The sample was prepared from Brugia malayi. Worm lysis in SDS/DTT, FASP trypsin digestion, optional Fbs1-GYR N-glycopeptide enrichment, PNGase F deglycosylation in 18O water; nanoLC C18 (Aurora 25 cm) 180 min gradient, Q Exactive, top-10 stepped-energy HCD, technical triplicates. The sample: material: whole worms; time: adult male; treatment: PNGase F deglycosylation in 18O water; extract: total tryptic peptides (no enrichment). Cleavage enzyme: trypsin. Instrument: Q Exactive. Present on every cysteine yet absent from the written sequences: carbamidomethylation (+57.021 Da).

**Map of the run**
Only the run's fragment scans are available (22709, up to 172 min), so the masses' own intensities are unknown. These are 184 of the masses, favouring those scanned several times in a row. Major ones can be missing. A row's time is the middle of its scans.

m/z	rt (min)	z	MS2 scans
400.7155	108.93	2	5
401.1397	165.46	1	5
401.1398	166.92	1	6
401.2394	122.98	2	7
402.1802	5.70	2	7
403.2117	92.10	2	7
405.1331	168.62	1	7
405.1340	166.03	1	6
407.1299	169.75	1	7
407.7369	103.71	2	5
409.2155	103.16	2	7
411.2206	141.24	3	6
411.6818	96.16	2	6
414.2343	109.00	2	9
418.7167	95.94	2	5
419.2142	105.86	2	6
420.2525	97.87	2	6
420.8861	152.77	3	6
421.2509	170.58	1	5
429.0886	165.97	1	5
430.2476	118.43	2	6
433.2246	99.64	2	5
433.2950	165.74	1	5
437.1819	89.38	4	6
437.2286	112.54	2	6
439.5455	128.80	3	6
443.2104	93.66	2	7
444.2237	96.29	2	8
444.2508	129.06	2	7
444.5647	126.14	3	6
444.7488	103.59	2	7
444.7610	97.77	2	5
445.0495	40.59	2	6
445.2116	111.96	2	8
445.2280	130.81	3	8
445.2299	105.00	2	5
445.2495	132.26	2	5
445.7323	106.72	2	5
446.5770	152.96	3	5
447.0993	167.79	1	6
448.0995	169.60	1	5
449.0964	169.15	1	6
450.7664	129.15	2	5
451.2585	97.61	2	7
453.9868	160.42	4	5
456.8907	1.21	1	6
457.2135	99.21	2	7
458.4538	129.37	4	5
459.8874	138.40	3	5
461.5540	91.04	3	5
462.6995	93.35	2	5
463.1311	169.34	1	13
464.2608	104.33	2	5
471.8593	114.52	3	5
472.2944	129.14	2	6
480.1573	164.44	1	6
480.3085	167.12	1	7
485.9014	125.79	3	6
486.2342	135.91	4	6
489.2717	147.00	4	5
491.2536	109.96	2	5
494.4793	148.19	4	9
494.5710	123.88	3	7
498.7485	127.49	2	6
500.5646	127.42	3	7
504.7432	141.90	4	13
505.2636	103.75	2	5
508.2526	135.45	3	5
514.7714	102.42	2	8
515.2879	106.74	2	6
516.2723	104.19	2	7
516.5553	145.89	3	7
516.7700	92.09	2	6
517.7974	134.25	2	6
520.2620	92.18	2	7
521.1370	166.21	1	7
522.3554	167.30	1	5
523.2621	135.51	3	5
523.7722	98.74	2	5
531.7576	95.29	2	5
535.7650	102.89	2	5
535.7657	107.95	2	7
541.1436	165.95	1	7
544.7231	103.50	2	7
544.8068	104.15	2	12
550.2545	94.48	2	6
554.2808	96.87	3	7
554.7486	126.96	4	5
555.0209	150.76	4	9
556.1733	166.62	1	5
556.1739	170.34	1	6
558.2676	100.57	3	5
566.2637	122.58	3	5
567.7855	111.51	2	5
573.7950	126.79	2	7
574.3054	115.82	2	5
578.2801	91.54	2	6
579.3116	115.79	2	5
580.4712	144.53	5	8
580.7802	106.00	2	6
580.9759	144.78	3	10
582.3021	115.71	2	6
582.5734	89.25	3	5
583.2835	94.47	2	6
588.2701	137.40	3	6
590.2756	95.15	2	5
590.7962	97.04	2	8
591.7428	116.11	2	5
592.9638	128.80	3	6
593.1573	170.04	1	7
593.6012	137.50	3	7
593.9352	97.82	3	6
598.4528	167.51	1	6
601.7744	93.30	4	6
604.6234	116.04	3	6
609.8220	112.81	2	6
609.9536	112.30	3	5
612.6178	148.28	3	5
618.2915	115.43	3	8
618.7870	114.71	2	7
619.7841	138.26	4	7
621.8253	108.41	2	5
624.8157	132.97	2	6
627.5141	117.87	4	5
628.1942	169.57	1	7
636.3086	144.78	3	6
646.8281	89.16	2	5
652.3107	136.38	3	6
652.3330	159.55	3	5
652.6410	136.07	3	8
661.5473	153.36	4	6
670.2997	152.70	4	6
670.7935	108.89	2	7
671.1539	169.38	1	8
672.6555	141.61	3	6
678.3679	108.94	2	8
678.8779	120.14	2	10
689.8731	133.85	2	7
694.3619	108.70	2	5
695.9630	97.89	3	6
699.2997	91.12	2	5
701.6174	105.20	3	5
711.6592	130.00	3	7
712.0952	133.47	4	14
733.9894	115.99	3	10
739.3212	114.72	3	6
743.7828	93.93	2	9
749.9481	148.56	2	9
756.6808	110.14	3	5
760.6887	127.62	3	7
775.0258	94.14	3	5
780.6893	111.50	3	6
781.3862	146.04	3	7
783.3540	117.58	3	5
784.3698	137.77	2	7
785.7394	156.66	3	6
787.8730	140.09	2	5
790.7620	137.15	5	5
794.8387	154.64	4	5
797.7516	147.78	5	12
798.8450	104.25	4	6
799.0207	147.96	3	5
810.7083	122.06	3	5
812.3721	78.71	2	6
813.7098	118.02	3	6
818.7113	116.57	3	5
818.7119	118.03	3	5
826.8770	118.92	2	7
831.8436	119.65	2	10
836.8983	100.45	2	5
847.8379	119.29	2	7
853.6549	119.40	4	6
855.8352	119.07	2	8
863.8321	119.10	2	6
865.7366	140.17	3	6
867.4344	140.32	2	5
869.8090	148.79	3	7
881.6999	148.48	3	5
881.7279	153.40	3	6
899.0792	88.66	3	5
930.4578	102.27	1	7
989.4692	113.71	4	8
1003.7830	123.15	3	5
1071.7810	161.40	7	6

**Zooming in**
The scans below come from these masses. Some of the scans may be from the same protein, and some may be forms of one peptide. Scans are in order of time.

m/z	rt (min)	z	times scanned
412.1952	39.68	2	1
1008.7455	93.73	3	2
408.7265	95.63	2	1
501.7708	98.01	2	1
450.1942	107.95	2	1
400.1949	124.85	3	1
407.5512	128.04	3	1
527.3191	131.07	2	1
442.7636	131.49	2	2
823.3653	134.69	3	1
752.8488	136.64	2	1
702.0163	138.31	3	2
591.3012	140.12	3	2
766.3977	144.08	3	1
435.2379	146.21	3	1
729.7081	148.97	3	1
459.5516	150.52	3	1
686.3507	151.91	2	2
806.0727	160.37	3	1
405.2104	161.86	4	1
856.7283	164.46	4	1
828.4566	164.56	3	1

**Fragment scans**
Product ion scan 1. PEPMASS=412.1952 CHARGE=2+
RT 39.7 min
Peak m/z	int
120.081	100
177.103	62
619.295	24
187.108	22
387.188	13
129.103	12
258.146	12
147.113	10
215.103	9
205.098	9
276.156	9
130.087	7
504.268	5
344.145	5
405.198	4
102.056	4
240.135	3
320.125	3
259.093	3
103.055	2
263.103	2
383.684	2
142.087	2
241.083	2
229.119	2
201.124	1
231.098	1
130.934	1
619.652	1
Match: GFDVEEK
Certainty: 99%
From: Calponin-homology (CH) domain-containing protein (Bm7639, A0A4E9FH07)
Assignments: imm F 120.08 | a2 177.10 | y5 619.30 | DV-CO internal 187.11 | y3-H2O 387.19 | y1-H2O 129.10 | y2-H2O 258.15 | y1 147.11 | DV internal 215.10 | b2 205.10 | y2 276.16 | y1-NH3 130.09 | y4 504.27 | DVE internal 344.15 | y3 405.20 | imm E 102.06 | b3 320.13 | EE internal 259.09 | FD internal 263.10 | y6++ 383.68 | EE-H2O internal 241.08 | VE internal 229.12 | VE-CO internal 201.12 | EE-CO internal 231.10

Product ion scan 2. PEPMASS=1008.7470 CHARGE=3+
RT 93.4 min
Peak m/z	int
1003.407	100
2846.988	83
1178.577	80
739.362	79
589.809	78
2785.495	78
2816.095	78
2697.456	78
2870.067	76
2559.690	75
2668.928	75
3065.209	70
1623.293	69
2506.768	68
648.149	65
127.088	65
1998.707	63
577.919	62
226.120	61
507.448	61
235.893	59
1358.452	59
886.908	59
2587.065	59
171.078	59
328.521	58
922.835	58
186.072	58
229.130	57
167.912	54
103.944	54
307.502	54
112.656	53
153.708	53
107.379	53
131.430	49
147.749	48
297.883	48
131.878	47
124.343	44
Match: none found

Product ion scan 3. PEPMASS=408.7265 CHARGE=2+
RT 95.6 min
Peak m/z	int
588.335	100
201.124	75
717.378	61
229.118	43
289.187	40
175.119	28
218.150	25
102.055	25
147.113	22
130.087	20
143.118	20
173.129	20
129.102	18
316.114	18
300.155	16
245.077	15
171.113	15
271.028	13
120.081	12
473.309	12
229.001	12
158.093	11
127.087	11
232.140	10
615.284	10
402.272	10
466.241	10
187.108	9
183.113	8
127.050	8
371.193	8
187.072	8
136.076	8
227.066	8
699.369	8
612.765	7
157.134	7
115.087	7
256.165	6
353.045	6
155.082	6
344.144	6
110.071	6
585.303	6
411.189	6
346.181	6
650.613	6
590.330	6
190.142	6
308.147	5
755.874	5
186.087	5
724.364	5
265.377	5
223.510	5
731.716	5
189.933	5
Match: VEDAIAAK
Certainty: 99%
From: Calponin-homology (CH) domain-containing protein (Bm7639, A0A4E9FH07)
Assignments: y6 588.34 | a2 201.12 | y7 717.38 | b2 229.12 | y3 289.19 | y2 218.15 | imm E 102.06 | y1 147.11 | y1-NH3 130.09 | y1-H2O 129.10 | EDA internal 316.11 | DAI internal 300.16 | ED internal 245.08 | y5 473.31 | y4 402.27 | DAIA internal 371.19 | DA internal 187.07 | ED-H2O internal 227.07 | y7-H2O 699.37 | AIA internal 256.17 | b3 344.14

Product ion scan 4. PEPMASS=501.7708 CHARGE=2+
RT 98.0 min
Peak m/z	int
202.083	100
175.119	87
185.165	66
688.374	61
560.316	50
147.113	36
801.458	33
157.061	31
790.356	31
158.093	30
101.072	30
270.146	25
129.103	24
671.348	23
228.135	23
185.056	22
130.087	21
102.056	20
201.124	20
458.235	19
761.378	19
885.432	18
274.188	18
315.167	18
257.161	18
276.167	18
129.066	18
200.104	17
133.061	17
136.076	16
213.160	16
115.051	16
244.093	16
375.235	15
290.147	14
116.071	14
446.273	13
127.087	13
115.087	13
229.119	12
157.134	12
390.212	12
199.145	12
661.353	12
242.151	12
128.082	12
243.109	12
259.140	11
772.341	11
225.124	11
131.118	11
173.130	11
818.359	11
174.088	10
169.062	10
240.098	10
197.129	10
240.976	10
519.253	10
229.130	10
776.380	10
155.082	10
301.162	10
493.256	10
Match: SNIQNAVTR
Certainty: 99%
From: Calponin-homology (CH) domain-containing protein (Bm7639, A0A4E9FH07)
Assignments: b2 202.08 | y1 175.12 | y6 688.37 | y5 560.32 | y7 801.46 | y1-NH3 158.09 | imm Q 101.07 | y6-NH3 671.35 | b2-NH3 185.06 | b3 315.17 | y2 276.17 | y3 375.24 | y4 446.27 | y2-NH3 259.14 | a2 174.09 | precursor-NH3++ 493.26

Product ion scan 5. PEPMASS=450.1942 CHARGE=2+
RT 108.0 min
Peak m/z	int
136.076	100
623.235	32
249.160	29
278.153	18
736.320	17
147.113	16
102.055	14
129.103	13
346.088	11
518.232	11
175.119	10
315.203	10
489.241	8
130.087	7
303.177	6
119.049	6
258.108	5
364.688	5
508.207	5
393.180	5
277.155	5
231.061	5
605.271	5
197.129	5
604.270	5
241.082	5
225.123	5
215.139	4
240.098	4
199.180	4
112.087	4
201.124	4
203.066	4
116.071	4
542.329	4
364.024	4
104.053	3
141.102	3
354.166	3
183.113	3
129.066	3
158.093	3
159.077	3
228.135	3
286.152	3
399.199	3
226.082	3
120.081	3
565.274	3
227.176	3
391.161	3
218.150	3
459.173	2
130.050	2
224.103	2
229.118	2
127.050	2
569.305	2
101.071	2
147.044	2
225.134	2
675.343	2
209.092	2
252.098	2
Match: YLDDDMK
Certainty: 99%
From: Adenylosuccinate lyase (bma-adsl-1, A0A0I9N4H5)
Assignments: imm Y 136.08 | y5 623.24 | a2 249.16 | y2 278.15 | y6 736.32 | y1 147.11 | y1-H2O 129.10 | DDD internal 346.09 | y1-NH3 130.09 | y4 508.21 | y3 393.18 | b2 277.16 | DD internal 231.06 | LD-CO internal 201.12 | DD-CO internal 203.07 | imm M 104.05 | LDDD internal 459.17 | LD internal 229.12

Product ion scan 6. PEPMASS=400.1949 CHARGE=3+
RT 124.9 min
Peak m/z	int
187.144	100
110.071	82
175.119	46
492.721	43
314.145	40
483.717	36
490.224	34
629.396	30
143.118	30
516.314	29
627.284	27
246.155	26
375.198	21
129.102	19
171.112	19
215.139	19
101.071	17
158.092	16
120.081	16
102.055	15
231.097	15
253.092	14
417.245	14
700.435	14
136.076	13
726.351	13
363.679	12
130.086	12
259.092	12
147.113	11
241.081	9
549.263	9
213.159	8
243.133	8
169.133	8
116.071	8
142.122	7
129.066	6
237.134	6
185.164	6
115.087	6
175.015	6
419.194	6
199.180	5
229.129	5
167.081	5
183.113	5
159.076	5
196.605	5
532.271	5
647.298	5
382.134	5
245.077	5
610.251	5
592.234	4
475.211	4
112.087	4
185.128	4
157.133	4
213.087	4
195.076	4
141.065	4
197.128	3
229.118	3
Match: TLEEVHDEAR
Certainty: 99%
From: Bm5135, isoform d (Bm5135, A0A1P6C4D6)
Assignments: a2 187.14 | imm H 110.07 | y1 175.12 | y8++ 492.72 | y5++ 314.15 | y8-H2O++ 483.72 | y4 490.22 | y5 627.28 | y2 246.16 | y3 375.20 | b2 215.14 | y1-NH3 158.09 | imm E 102.06 | EE-CO internal 231.10 | HD internal 253.09 | y6 726.35 | y6++ 363.68 | EE internal 259.09 | EE-H2O internal 241.08 | y9++ 549.26 | LE internal 243.13 | VH internal 237.13 | y7-H2O++ 419.19 | y2-NH3 229.13 | HDE internal 382.13 | DE internal 245.08 | y5-NH3 610.25 | imm R-NH3 112.09 | b2-H2O 197.13 | EV internal 229.12

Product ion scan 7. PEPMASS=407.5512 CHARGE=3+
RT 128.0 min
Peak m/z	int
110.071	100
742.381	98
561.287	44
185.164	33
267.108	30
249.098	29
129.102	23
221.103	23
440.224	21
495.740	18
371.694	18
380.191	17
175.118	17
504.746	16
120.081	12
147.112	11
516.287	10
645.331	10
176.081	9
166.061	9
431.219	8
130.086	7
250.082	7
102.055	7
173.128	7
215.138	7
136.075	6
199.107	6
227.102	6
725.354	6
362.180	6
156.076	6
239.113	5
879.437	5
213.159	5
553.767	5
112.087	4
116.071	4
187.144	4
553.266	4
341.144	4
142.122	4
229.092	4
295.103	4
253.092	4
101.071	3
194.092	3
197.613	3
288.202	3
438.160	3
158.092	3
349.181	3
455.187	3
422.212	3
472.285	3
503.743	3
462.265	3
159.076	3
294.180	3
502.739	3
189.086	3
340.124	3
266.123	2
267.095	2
Match: VIEHPENNLR
Certainty: 99%
From: Calponin-homology (CH) domain-containing protein (Bm7639, A0A4E9FH07)
Assignments: imm H 110.07 | y6 742.38 | y9++ 561.29 | a2 185.16 | EH internal 267.11 | EH-H2O internal 249.10 | y7++ 440.22 | y8-H2O++ 495.74 | y6++ 371.69 | IEH internal 380.19 | y1 175.12 | y8++ 504.75 | y4 516.29 | y5 645.33 | y7-H2O++ 431.22 | imm E 102.06 | PE-CO internal 199.11 | PE internal 227.10 | y6-NH3 725.35 | IEH-H2O internal 362.18 | EH-CO internal 239.11 | y7 879.44 | b2 213.16 | imm R-NH3 112.09 | PEN internal 341.14 | NN internal 229.09 | y2 288.20 | y1-NH3 158.09 | PENN internal 455.19

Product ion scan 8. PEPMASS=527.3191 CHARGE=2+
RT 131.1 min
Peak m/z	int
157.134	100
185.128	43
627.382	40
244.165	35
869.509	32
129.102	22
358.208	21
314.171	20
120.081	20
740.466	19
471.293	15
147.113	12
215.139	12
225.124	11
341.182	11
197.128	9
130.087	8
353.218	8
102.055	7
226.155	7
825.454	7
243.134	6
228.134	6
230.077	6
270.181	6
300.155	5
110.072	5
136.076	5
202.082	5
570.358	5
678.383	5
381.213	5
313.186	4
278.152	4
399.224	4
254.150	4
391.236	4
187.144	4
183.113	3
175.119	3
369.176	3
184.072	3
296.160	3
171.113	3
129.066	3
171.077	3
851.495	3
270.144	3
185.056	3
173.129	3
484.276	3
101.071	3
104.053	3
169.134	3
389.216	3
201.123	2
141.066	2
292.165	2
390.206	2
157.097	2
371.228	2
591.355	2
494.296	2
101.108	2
Match: AIELGVINPK
Certainty: 99%
From: Calponin-homology (CH) domain-containing protein (Bm7639, A0A4E9FH07)
Assignments: a2 157.13 | b2 185.13 | y6 627.38 | y2 244.17 | y8 869.51 | y1-H2O 129.10 | y3 358.21 | b3 314.17 | y7 740.47 | y4 471.29 | y1 147.11 | IE-CO internal 215.14 | IE-H2O internal 225.12 | y3-NH3 341.18 | y1-NH3 130.09 | imm E 102.06 | y2-H2O 226.16 | IE internal 243.13 | IN internal 228.13 | LGV internal 270.18 | ELG internal 300.16 | y5 570.36 | ELGV internal 399.22 | b3-H2O 296.16 | LG internal 171.11 | y8-H2O 851.50 | b5 484.28 | GV internal 157.10 | imm K 101.11

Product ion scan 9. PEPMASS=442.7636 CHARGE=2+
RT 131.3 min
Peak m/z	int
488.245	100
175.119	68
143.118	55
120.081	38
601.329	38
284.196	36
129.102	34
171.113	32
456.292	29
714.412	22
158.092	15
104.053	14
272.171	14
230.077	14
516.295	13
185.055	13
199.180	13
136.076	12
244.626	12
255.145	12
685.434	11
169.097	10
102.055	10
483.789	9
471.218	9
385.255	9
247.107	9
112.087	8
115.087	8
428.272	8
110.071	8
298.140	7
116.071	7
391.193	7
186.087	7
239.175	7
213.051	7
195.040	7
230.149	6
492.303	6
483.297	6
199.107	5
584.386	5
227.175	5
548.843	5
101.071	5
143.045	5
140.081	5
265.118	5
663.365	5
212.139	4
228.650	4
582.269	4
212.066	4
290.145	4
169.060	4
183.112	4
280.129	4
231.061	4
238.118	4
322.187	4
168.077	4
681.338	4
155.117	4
Match: GLILPTDR
Certainty: 99%
From: Bm1892 (bma-ahsa-1, A0A0H5SAB9)
Assignments: y4 488.25 | y1 175.12 | a2 143.12 | y5 601.33 | b3 284.20 | b2 171.11 | y6 714.41 | y1-NH3 158.09 | LI-CO internal 199.18 | y4++ 244.63 | y4-NH3 471.22 | imm R-NH3 112.09 | y3 391.19 | PT internal 199.11 | LI internal 227.18 | y2 290.15

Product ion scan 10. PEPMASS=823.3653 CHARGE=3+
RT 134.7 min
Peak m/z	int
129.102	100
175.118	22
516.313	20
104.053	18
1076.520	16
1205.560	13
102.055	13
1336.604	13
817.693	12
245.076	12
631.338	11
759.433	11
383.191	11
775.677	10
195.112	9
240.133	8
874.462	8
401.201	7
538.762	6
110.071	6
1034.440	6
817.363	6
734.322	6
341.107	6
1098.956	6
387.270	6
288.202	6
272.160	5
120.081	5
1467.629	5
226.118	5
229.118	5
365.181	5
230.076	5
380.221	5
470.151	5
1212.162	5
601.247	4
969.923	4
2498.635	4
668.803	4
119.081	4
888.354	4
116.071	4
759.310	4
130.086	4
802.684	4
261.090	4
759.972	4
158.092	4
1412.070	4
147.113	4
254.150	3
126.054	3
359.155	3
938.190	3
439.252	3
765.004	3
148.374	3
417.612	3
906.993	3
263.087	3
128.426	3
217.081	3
Match: [Acetyl]-TKEENDELMMESDDKDEVIR
Certainty: 98%
From: N-acetyltransferase domain-containing protein (Bm10179, A0A4E9F2U3)
Assignments: y1 175.12 | y4 516.31 | imm M 104.05 | y9 1076.52 | y10 1205.56 | imm E 102.06 | y11 1336.60 | precursor-NH3+++ 817.69 | DE internal 245.08 | y5 631.34 | y6 759.43 | b3-H2O 383.19 | y19+++ 775.68 | y7 874.46 | b3 401.20 | y9++ 538.76 | y17++ 1034.44 | precursor-H2O+++ 817.36 | y12++ 734.32 | y18++ 1098.96 | y3 387.27 | y2 288.20 | b2 272.16 | y12 1467.63 | EV internal 229.12 | ND internal 230.08 | y6++ 380.22 | y16++ 969.92 | y11++ 668.80 | b7 888.35 | a1 116.07 | b6 759.31 | ME internal 261.09 | y1-NH3 158.09 | b2-H2O 254.15 | DDK internal 359.16 | MM internal 263.09 | ES internal 217.08

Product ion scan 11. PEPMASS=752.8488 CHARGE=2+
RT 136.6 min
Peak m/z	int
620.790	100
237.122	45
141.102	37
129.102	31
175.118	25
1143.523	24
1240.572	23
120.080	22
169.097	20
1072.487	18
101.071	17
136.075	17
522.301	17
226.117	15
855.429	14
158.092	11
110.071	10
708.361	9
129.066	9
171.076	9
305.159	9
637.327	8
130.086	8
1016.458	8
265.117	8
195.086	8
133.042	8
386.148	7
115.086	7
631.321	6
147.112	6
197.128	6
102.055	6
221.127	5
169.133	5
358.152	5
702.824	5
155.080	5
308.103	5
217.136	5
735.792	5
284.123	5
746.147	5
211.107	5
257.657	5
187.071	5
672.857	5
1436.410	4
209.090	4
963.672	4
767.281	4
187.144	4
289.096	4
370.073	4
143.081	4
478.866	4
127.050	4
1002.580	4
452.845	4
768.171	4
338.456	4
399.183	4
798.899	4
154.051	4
Match: TYPAGCFADVTFR
Certainty: 99%
From: Bm1892 (bma-ahsa-1, A0A0H5SAB9)
Assignments: y11++ 620.79 | a2 237.12 | PA-CO internal 141.10 | y1 175.12 | y10 1143.52 | y11 1240.57 | imm F 120.08 | PA internal 169.10 | y9 1072.49 | AG-CO internal 101.07 | imm Y 136.08 | y4 522.30 | PAG internal 226.12 | y7 855.43 | y1-NH3 158.09 | y6 708.36 | AG internal 129.07 | y2-NH3 305.16 | y5 637.33 | b2 265.12 | imm C(cam) 133.04 | PAGC internal 386.15 | CF internal 308.10 | AD internal 187.07 | AGC internal 289.10

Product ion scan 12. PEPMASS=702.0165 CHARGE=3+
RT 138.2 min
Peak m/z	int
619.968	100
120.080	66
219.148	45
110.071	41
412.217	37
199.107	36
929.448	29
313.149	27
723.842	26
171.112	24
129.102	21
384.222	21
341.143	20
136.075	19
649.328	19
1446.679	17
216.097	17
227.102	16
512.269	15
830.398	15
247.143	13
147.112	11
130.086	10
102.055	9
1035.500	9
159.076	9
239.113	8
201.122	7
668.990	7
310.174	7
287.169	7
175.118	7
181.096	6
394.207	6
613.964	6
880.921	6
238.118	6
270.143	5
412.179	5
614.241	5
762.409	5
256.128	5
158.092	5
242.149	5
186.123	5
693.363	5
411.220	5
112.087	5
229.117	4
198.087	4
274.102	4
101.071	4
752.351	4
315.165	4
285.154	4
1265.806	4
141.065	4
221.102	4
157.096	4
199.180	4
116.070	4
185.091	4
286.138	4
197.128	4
Match: VFPTGGVPENASDAIHTTYK
Certainty: 99%
From: Calponin-homology (CH) domain-containing protein (Bm7639, A0A4E9FH07)
Assignments: y18+++ 619.97 | imm F 120.08 | a2 219.15 | imm H 110.07 | PTGGV internal 412.22 | PT internal 199.11 | y18++ 929.45 | PTGG internal 313.15 | y13++ 723.84 | PT-CO internal 171.11 | y1-H2O 129.10 | PEN internal 341.14 | imm Y 136.08 | y5 649.33 | y13 1446.68 | TGG internal 216.10 | PE internal 227.10 | y4 512.27 | y16++ 830.40 | b2 247.14 | y1 147.11 | y1-NH3 130.09 | imm E 102.06 | y9 1035.50 | TG internal 159.08 | HT internal 239.11 | y19+++ 668.99 | y2 310.17 | PT-H2O internal 181.10 | y17++ 880.92 | PTG-H2O internal 238.12 | PENA internal 412.18 | PENASD internal 614.24 | y6 762.41 | PTG internal 256.13 | y3 411.22 | TGG-H2O internal 198.09 | ASD internal 274.10 | TGGV internal 315.17 | TG-H2O internal 141.07 | HT-H2O internal 221.10 | GV internal 157.10 | VP internal 197.13

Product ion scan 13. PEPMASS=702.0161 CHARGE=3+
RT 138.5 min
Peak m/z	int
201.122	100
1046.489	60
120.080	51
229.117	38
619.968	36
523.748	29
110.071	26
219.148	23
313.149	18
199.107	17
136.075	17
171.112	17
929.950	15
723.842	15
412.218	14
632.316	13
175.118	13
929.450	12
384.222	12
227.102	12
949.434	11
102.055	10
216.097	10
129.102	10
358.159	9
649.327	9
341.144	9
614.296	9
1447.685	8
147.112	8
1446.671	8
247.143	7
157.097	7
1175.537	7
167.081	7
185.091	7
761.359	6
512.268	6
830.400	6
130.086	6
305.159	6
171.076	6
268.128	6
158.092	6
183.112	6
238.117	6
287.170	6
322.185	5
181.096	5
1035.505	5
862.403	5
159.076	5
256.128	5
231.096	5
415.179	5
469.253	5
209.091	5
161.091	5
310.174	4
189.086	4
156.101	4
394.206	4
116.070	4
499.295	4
Same precursor as scan 12 and at about the same time. Shared peaks include scan 12's y4, y5, y9, y13, y13++, y16++, y18++ and y18+++.
Match: VFPTGGVPENASDAIHTTYK
Certainty: 90%
From: Calponin-homology (CH) domain-containing protein (Bm7639, A0A4E9FH07)
Assignments: imm F 120.08 | y18+++ 619.97 | imm H 110.07 | a2 219.15 | PTGG internal 313.15 | imm Y 136.08 | y18++ isotope 929.95 | y13++ 723.84 | PTGGV internal 412.22 | y18++ 929.45 | imm E 102.06 | TGG internal 216.10 | y1-H2O 129.10 | y5 649.33 | PEN internal 341.14 | y13 isotope 1447.69 | y1 147.11 | y13 1446.67 | b2 247.14 | y4 512.27 | y16++ 830.40 | y1-NH3 130.09 | PTG-H2O internal 238.12 | y9 1035.51 | PTG internal 256.13 | y2 310.17
Probable second peptide in the scan: DLEPSTEYFFR, 2+, precursor 702.33. Ions: y1 175.12 | b2 229.12 | y2 322.19 | b3 358.16 | y3 469.25 | y4 632.32 | y5 761.36 | y6 862.40 | y7 949.43 | y8 1046.49 | y9 1175.54

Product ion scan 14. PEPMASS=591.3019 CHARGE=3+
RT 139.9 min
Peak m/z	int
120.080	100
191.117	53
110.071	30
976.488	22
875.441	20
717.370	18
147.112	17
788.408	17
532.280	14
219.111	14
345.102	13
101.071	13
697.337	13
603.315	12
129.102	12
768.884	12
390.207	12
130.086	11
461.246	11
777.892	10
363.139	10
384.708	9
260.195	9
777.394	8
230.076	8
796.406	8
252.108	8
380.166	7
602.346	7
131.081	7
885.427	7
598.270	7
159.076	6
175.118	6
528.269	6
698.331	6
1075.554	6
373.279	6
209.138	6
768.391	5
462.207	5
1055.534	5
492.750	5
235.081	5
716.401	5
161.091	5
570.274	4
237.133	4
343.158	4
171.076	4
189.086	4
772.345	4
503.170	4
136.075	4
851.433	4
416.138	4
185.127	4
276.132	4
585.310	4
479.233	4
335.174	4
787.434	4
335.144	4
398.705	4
Match: AFQNHVVTSADNDLIK
Certainty: 99%
From: Bm1892 (bma-ahsa-1, A0A0H5SAB9)
Assignments: imm F 120.08 | a2 191.12 | imm H 110.07 | y9 976.49 | y8 875.44 | y6 717.37 | y1 147.11 | y7 788.41 | b2 219.11 | DND internal 345.10 | imm Q 101.07 | b6 697.34 | y1-H2O 129.10 | y14-NH3++ 768.88 | y1-NH3 130.09 | y14++ isotope 777.89 | y2 260.20 | y14++ 777.39 | DN internal 230.08 | b7 796.41 | NH internal 252.11 | QNH internal 380.17 | y5 602.35 | SA-CO internal 131.08 | b5 598.27 | SA internal 159.08 | b10++ 528.27 | y10 1075.55 | y3 373.28 | HV-CO internal 209.14 | y14-H2O++ 768.39 | b9++ 492.75 | TS-CO internal 161.09 | a5 570.27 | HV internal 237.13 | NDL internal 343.16 | TS-H2O internal 171.08 | TS internal 189.09 | ADND internal 416.14 | FQ internal 276.13 | QNHV internal 479.23 | b7++ 398.71

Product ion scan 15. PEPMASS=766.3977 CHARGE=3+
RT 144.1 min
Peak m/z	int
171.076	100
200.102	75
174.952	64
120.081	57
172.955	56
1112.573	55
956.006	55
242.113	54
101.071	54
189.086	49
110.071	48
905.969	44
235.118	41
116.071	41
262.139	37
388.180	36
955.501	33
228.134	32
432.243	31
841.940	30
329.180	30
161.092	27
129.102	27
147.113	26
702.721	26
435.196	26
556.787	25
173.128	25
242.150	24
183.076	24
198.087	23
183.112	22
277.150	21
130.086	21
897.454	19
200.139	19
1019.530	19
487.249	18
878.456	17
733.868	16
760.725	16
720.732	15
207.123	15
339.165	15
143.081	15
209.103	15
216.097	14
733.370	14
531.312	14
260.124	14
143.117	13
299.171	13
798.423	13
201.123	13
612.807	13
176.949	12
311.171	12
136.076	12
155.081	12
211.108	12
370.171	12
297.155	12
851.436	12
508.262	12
Match: STAQVQSIQLEPHAEFVGIDK
Certainty: 99%
From: Calponin-homology (CH) domain-containing protein (Bm7639, A0A4E9FH07)
Assignments: b2-H2O 171.08 | AQ internal 200.10 | imm F 120.08 | y10 1112.57 | y17++ isotope 956.01 | b3-H2O 242.11 | imm Q 101.07 | b2 189.09 | imm H 110.07 | y16++ 905.97 | PH internal 235.12 | y2 262.14 | b4 388.18 | y17++ 955.50 | QV internal 228.13 | y4 432.24 | y15++ 841.94 | QSI internal 329.18 | a2 161.09 | y1-H2O 129.10 | y1 147.11 | EPHA internal 435.20 | y10++ 556.79 | SI-CO internal 173.13 | IQ internal 242.15 | QS-H2O internal 198.09 | SI-H2O internal 183.11 | y1-NH3 130.09 | y16-NH3++ 897.45 | QV-CO internal 200.14 | y18++ 1019.53 | b5 487.25 | y8 878.46 | y13-NH3++ isotope 733.87 | precursor-NH3+++ 760.73 | PH-CO internal 207.12 | HA internal 209.10 | QS internal 216.10 | y13-NH3++ 733.37 | y5 531.31 | b3 260.12 | AQV internal 299.17 | y14++ 798.42 | SI internal 201.12 | QSI-H2O internal 311.17 | b4-H2O 370.17 | y9++ 508.26

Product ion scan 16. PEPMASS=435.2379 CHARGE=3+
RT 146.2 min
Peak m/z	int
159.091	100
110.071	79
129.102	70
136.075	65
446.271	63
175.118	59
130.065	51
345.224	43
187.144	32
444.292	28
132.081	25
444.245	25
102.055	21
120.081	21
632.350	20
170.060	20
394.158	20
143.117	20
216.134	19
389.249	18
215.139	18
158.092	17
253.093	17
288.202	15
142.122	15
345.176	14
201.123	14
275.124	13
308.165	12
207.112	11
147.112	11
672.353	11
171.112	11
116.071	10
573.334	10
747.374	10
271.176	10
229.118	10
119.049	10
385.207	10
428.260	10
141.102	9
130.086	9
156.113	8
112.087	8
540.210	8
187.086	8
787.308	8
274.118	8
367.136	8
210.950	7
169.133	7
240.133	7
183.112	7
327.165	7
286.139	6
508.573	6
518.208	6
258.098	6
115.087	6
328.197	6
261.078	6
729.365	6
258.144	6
Match: SKEVIDWGTIR
Certainty: 99%
From: Adenylosuccinate lyase (bma-adsl-1, A0A0I9N4H5)
Assignments: imm W 159.09 | y4 446.27 | y1 175.12 | b4 444.25 | imm E 102.06 | y5 632.35 | b2 216.13 | y3 389.25 | y1-NH3 158.09 | y2 288.20 | b3 345.18 | y5-NH3++ 308.17 | b6 672.35 | y6 747.37 | y2-NH3 271.18 | y4-H2O 428.26 | imm R-NH3 112.09 | b3-H2O 327.17 | y6-H2O 729.37

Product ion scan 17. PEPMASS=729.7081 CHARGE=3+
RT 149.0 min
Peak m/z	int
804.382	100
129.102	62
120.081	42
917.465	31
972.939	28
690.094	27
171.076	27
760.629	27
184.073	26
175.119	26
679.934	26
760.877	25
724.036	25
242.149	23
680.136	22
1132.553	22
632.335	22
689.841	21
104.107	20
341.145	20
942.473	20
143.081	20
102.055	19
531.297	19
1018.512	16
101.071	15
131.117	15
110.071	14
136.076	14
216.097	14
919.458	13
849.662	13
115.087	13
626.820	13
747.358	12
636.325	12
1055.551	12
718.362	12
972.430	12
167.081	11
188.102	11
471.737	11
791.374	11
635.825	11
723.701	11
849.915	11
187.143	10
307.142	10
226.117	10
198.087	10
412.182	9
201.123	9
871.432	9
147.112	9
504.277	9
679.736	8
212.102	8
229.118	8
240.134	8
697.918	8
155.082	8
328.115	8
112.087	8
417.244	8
Match: KLMSAPQDALNTLGDQSLER
Certainty: 99%
From: Adenylosuccinate lyase (bma-adsl-1, A0A0I9N4H5)
Assignments: y7 804.38 | y8 917.47 | y1 175.12 | precursor-NH3+++ 724.04 | y10 1132.55 | y5 632.34 | PQD internal 341.15 | b9 942.47 | imm E 102.06 | b5 531.30 | y9 1018.51 | imm Q 101.07 | b12-H2O++ 626.82 | y6 747.36 | b12++ isotope 636.33 | b10 1055.55 | b9++ 471.74 | b12++ 635.83 | precursor-H2O+++ 723.70 | APQD internal 412.18 | b8 871.43 | y4 504.28 | imm R-NH3 112.09 | y3 417.24

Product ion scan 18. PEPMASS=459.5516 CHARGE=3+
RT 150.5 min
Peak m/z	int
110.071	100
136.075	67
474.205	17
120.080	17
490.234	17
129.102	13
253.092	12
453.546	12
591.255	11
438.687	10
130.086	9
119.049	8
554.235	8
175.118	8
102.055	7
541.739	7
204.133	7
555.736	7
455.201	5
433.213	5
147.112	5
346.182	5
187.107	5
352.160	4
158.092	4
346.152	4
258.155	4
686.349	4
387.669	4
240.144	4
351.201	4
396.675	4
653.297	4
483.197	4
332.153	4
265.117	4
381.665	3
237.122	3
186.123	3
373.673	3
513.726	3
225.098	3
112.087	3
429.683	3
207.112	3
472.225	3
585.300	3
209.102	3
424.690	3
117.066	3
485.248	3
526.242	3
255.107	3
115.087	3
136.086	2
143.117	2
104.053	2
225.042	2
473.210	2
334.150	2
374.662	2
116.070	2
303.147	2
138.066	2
Match: HDVMAHTYAFGK
Certainty: 99%
From: Adenylosuccinate lyase (bma-adsl-1, A0A0I9N4H5)
Assignments: imm H 110.07 | imm Y 136.08 | imm F 120.08 | y1-H2O 129.10 | b2 253.09 | precursor-H2O+++ 453.55 | y1-NH3 130.09 | b5 554.24 | y2 204.13 | y1 147.11 | y2-NH3 187.11 | b3 352.16 | b6++ 346.15 | y6 686.35 | b7-H2O++ 387.67 | y3 351.20 | b7++ 396.68 | b4 483.20 | TY internal 265.12 | TY-CO internal 237.12 | y2-H2O 186.12 | b9++ 513.73 | a2 225.10 | y5 585.30 | AH internal 209.10 | a5 526.24 | imm M 104.05 | AHTY internal 473.21 | b3-H2O 334.15
Probable second peptide in the scan: HSDRHENAYAYGSGNR, 4+, precursor 459.21. Ions: y1 175.12 | y3 346.18 | y4 433.21 | y5 490.23 | y6 653.30

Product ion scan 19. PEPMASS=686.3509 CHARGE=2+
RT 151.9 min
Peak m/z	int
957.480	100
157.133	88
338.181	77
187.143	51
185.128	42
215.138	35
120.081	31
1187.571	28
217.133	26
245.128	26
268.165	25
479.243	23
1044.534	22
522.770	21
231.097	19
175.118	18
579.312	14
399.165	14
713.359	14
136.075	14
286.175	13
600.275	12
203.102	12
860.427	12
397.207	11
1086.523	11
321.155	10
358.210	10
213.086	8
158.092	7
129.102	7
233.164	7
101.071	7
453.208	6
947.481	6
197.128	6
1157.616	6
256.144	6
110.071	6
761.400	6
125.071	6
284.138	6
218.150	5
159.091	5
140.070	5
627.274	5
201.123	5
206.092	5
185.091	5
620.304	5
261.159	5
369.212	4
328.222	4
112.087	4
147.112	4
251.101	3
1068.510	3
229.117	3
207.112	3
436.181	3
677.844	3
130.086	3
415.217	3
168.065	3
Match: AITEPFLFDYR
Certainty: 99%
From: Calponin-homology (CH) domain-containing protein (Bm7639, A0A4E9FH07)
Assignments: y7 957.48 | a2 157.13 | y2 338.18 | IT-CO internal 187.14 | b2 185.13 | IT internal 215.14 | imm F 120.08 | y9 1187.57 | PF-CO internal 217.13 | PF internal 245.13 | b3-H2O 268.17 | y7++ 479.24 | TE internal 231.10 | y1 175.12 | y5 713.36 | imm Y 136.08 | b3 286.18 | y4 600.28 | TE-CO internal 203.10 | y6 860.43 | b4-H2O 397.21 | y8 1086.52 | y2-NH3 321.16 | PFL internal 358.21 | TE-H2O internal 213.09 | y1-NH3 158.09 | FL-CO internal 233.16 | y3 453.21 | IT-H2O internal 197.13 | PFLFD internal 620.30 | FL internal 261.16 | imm R-NH3 112.09 | y8-H2O 1068.51 | y3-NH3 436.18 | b4 415.22

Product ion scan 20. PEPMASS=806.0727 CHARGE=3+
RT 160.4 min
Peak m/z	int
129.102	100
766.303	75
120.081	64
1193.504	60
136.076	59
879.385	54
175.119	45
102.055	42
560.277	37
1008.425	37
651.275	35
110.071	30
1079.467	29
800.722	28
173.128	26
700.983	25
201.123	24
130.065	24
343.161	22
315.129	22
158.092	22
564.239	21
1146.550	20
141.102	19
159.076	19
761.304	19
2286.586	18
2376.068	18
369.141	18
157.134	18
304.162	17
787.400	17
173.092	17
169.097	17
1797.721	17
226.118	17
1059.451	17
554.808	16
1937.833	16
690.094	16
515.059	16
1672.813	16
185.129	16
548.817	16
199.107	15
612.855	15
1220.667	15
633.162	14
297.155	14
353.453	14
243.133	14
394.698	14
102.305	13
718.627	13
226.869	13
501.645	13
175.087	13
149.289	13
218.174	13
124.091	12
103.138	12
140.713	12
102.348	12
Match: ALKPAQESVSLVNAEIDSMEER
Certainty: 90%
From: 3'-5' exonuclease domain-containing protein (bma-egal-1, A0A0H5S5E0)
Assignments: y6 766.30 | y10 1193.50 | y7 879.39 | y1 175.12 | imm E 102.06 | y8 1008.43 | y5 651.28 | y9 1079.47 | NAE internal 315.13 | y1-NH3 158.09 | y4 564.24 | a2 157.13 | y2 304.16 | b2 185.13 | PAQ internal 297.16

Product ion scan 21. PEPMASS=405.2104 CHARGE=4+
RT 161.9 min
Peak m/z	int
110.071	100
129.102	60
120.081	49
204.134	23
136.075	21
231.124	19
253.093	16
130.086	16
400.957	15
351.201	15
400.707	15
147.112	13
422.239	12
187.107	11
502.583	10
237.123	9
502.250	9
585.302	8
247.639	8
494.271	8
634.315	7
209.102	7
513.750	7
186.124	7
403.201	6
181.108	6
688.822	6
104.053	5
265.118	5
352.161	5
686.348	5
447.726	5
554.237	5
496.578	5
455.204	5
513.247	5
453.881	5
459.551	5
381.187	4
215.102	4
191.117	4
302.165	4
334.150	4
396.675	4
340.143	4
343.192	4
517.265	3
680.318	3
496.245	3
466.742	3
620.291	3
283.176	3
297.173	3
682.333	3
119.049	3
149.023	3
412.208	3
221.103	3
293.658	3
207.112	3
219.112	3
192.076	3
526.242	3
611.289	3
Compared with scan 18, this peptide measures about 241.18 Da heavier. Recurring here: scan 18's y1, y2, y3, y5 and y6. Shifted by that mass, divided by the ion's charge: that scan's b2 to 494.27 (b4 here), b6++ to 466.74 (b8++ here), b7++ to 517.27 (b9++ here), b9++ to 634.32 (b11++ here).
Match: IKHDVMAHTYAFGK
Certainty: 99%
From: Adenylosuccinate lyase (bma-adsl-1, A0A0I9N4H5)
Assignments: imm H 110.07 | y1-H2O 129.10 | imm F 120.08 | y2 204.13 | imm Y 136.08 | HD internal 253.09 | y1-NH3 130.09 | precursor-NH3++++ 400.96 | y3 351.20 | precursor-H2O++++ 400.71 | y1 147.11 | y4 422.24 | y2-NH3 187.11 | y13+++ isotope 502.58 | TY-CO internal 237.12 | y13+++ 502.25 | y5 585.30 | b4++ 247.64 | b4 494.27 | b11++ 634.32 | AH internal 209.10 | y2-H2O 186.12 | y7-H2O++ 403.20 | AH-CO internal 181.11 | y12++ 688.82 | imm M 104.05 | TY internal 265.12 | HDV internal 352.16 | y6 686.35 | y8++ 447.73 | y9++ 513.25 | y12+++ 459.55 | KHD internal 381.19 | DV internal 215.10 | AF-CO internal 191.12 | MAH internal 340.14 | b9++ 517.27 | b8++ 466.74 | y11++ 620.29 | b5++ 297.17 | y7++ 412.21 | AF internal 219.11 | y11-H2O++ 611.29

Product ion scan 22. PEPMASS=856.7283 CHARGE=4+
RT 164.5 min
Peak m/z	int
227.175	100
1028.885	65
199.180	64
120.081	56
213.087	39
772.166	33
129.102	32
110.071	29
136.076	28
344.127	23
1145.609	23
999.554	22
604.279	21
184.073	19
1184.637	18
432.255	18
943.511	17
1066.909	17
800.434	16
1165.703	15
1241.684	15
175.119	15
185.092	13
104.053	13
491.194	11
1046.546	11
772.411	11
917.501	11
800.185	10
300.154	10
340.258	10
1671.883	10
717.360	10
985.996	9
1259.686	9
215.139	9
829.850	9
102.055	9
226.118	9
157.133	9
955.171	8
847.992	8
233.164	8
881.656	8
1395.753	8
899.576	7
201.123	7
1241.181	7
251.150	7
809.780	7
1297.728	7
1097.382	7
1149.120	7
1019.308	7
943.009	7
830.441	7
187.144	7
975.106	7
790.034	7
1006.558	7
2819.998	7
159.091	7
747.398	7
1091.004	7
Match: ILIPDMFLLADAILTIFQHIVEGLTVDKER
Certainty: 99%
From: Adenylosuccinate lyase (bma-adsl-1, A0A0I9N4H5)
Assignments: b2 227.18 | y27+++ 1028.89 | a2 199.18 | imm F 120.08 | PD internal 213.09 | imm H 110.07 | PDM internal 344.13 | y10 1145.61 | y17++ 999.55 | PDMFL internal 604.28 | y21++ 1184.64 | y3 432.26 | y28++++ isotope 800.43 | y11-NH3 1241.68 | y1 175.12 | PD-CO internal 185.09 | imm M 104.05 | PDMF internal 491.19 | y9 1046.55 | y8 917.50 | y28++++ 800.19 | LAD internal 300.15 | b3 340.26 | PDMFLL internal 717.36 | LT internal 215.14 | imm E 102.06 | y12 1395.75 | TV internal 201.12 | y22++ 1241.18 | HI internal 251.15 | y23++ 1297.73 | y20++ 1149.12 | y16++ 943.01 | b7 830.44 | LT-CO internal 187.14 | y6 747.40

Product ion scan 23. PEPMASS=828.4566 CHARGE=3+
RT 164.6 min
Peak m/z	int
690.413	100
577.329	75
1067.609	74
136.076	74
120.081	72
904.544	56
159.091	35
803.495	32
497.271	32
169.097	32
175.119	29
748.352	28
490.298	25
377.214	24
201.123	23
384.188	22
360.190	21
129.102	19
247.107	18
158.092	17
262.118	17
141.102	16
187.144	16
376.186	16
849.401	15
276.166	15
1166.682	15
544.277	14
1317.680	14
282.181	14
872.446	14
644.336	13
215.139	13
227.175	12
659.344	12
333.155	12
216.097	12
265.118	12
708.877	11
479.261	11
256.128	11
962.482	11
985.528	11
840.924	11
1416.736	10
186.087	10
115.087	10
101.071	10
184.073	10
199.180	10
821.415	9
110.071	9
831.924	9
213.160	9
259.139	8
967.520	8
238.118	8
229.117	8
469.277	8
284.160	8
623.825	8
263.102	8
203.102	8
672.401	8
Match: AGSPAIFDILFNAVYTLISLTTR
Certainty: 99%
From: Reticulon-like protein (Bma-ret-1, A0A1P6C838)
Assignments: y6 690.41 | y5 577.33 | y9 1067.61 | imm Y 136.08 | imm F 120.08 | y8 904.54 | y7 803.50 | b6 497.27 | PA internal 169.10 | y1 175.12 | y4 490.30 | y3 377.21 | IS internal 201.12 | b5 384.19 | y3-NH3 360.19 | YT-H2O internal 247.11 | y1-NH3 158.09 | FN internal 262.12 | PA-CO internal 141.10 | TL-CO internal 187.14 | IFD internal 376.19 | y2 276.17 | y10 1166.68 | PAIFD internal 544.28 | b13 1317.68 | PAI internal 282.18 | b9 872.45 | b7 644.34 | TL internal 215.14 | IL internal 227.18 | FNA internal 333.16 | b3 216.10 | YT internal 265.12 | b6-H2O 479.26 | SPA internal 256.13 | b10 985.53 | NA internal 186.09 | a2 101.07 | IL-CO internal 199.18 | y2-NH3 259.14 | b10-H2O 967.52 | SPA-H2O internal 238.12 | DI internal 229.12 | a6 469.28 | FD internal 263.10 | TT internal 203.10 | y6-H2O 672.40

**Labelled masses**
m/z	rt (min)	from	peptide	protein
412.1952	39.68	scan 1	GFDVEEK	Calponin-homology (CH) domain-containing protein (A0A4E9FH07)
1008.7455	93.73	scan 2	unknown	-
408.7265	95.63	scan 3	VEDAIAAK	Calponin-homology (CH) domain-containing protein (A0A4E9FH07)
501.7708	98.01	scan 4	SNIQNAVTR	Calponin-homology (CH) domain-containing protein (A0A4E9FH07)
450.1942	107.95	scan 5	YLDDDMK	bma-adsl-1
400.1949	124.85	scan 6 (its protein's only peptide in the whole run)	TLEEVHDEAR	Bm5135, isoform d (A0A1P6C4D6) (rests on one peptide)
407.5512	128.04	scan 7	VIEHPENNLR	Calponin-homology (CH) domain-containing protein (A0A4E9FH07)
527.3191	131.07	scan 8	AIELGVINPK	Calponin-homology (CH) domain-containing protein (A0A4E9FH07)
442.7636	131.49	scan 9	GLILPTDR	bma-ahsa-1
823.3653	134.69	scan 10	[Acetyl]-TKEENDELMMESDDKDEVIR	N-acetyltransferase domain-containing protein (A0A4E9F2U3)
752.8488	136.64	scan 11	TYPAGCFADVTFR	bma-ahsa-1
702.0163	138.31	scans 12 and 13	VFPTGGVPENASDAIHTTYK	Calponin-homology (CH) domain-containing protein (A0A4E9FH07)
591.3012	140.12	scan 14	AFQNHVVTSADNDLIK	bma-ahsa-1
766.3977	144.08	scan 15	STAQVQSIQLEPHAEFVGIDK	Calponin-homology (CH) domain-containing protein (A0A4E9FH07)
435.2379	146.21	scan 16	SKEVIDWGTIR	bma-adsl-1
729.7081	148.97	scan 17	KLMSAPQDALNTLGDQSLER	bma-adsl-1
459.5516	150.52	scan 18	HDVMAHTYAFGK	bma-adsl-1
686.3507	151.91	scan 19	AITEPFLFDYR	Calponin-homology (CH) domain-containing protein (A0A4E9FH07)
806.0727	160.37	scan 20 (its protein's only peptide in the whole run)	ALKPAQESVSLVNAEIDSMEER	bma-egal-1 (rests on one peptide)
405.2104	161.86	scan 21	IKHDVMAHTYAFGK	bma-adsl-1
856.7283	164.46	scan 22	ILIPDMFLLADAILTIFQHIVEGLTVDKER	bma-adsl-1
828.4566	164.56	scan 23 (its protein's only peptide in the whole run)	AGSPAIFDILFNAVYTLISLTTR	Bma-ret-1 (rests on one peptide)

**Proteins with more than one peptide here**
- Scans 1, 3, 4, 7, 8, 12, 13, 15 and 19: 8 peptides of Calponin-homology (CH) domain-containing protein (Bm7639, A0A4E9FH07). These scans cover residues 2626-2645, 2795-2802, 2964-2984, 3023-3031, 3105-3114, 3199-3209 and 3511-3527 of its 3649 residues.
- Scans 5, 16, 17, 18, 21 and 22: 6 peptides of Adenylosuccinate lyase (bma-adsl-1, A0A0I9N4H5). These scans cover residues 68-78, 84-97, 310-329, 339-368 and 470-476 of its 483 residues.
- Scans 9, 11 and 14: 3 peptides of Bm1892 (bma-ahsa-1, A0A0H5SAB9). These scans cover residues 164-171, 193-208 and 288-300 of its 348 residues.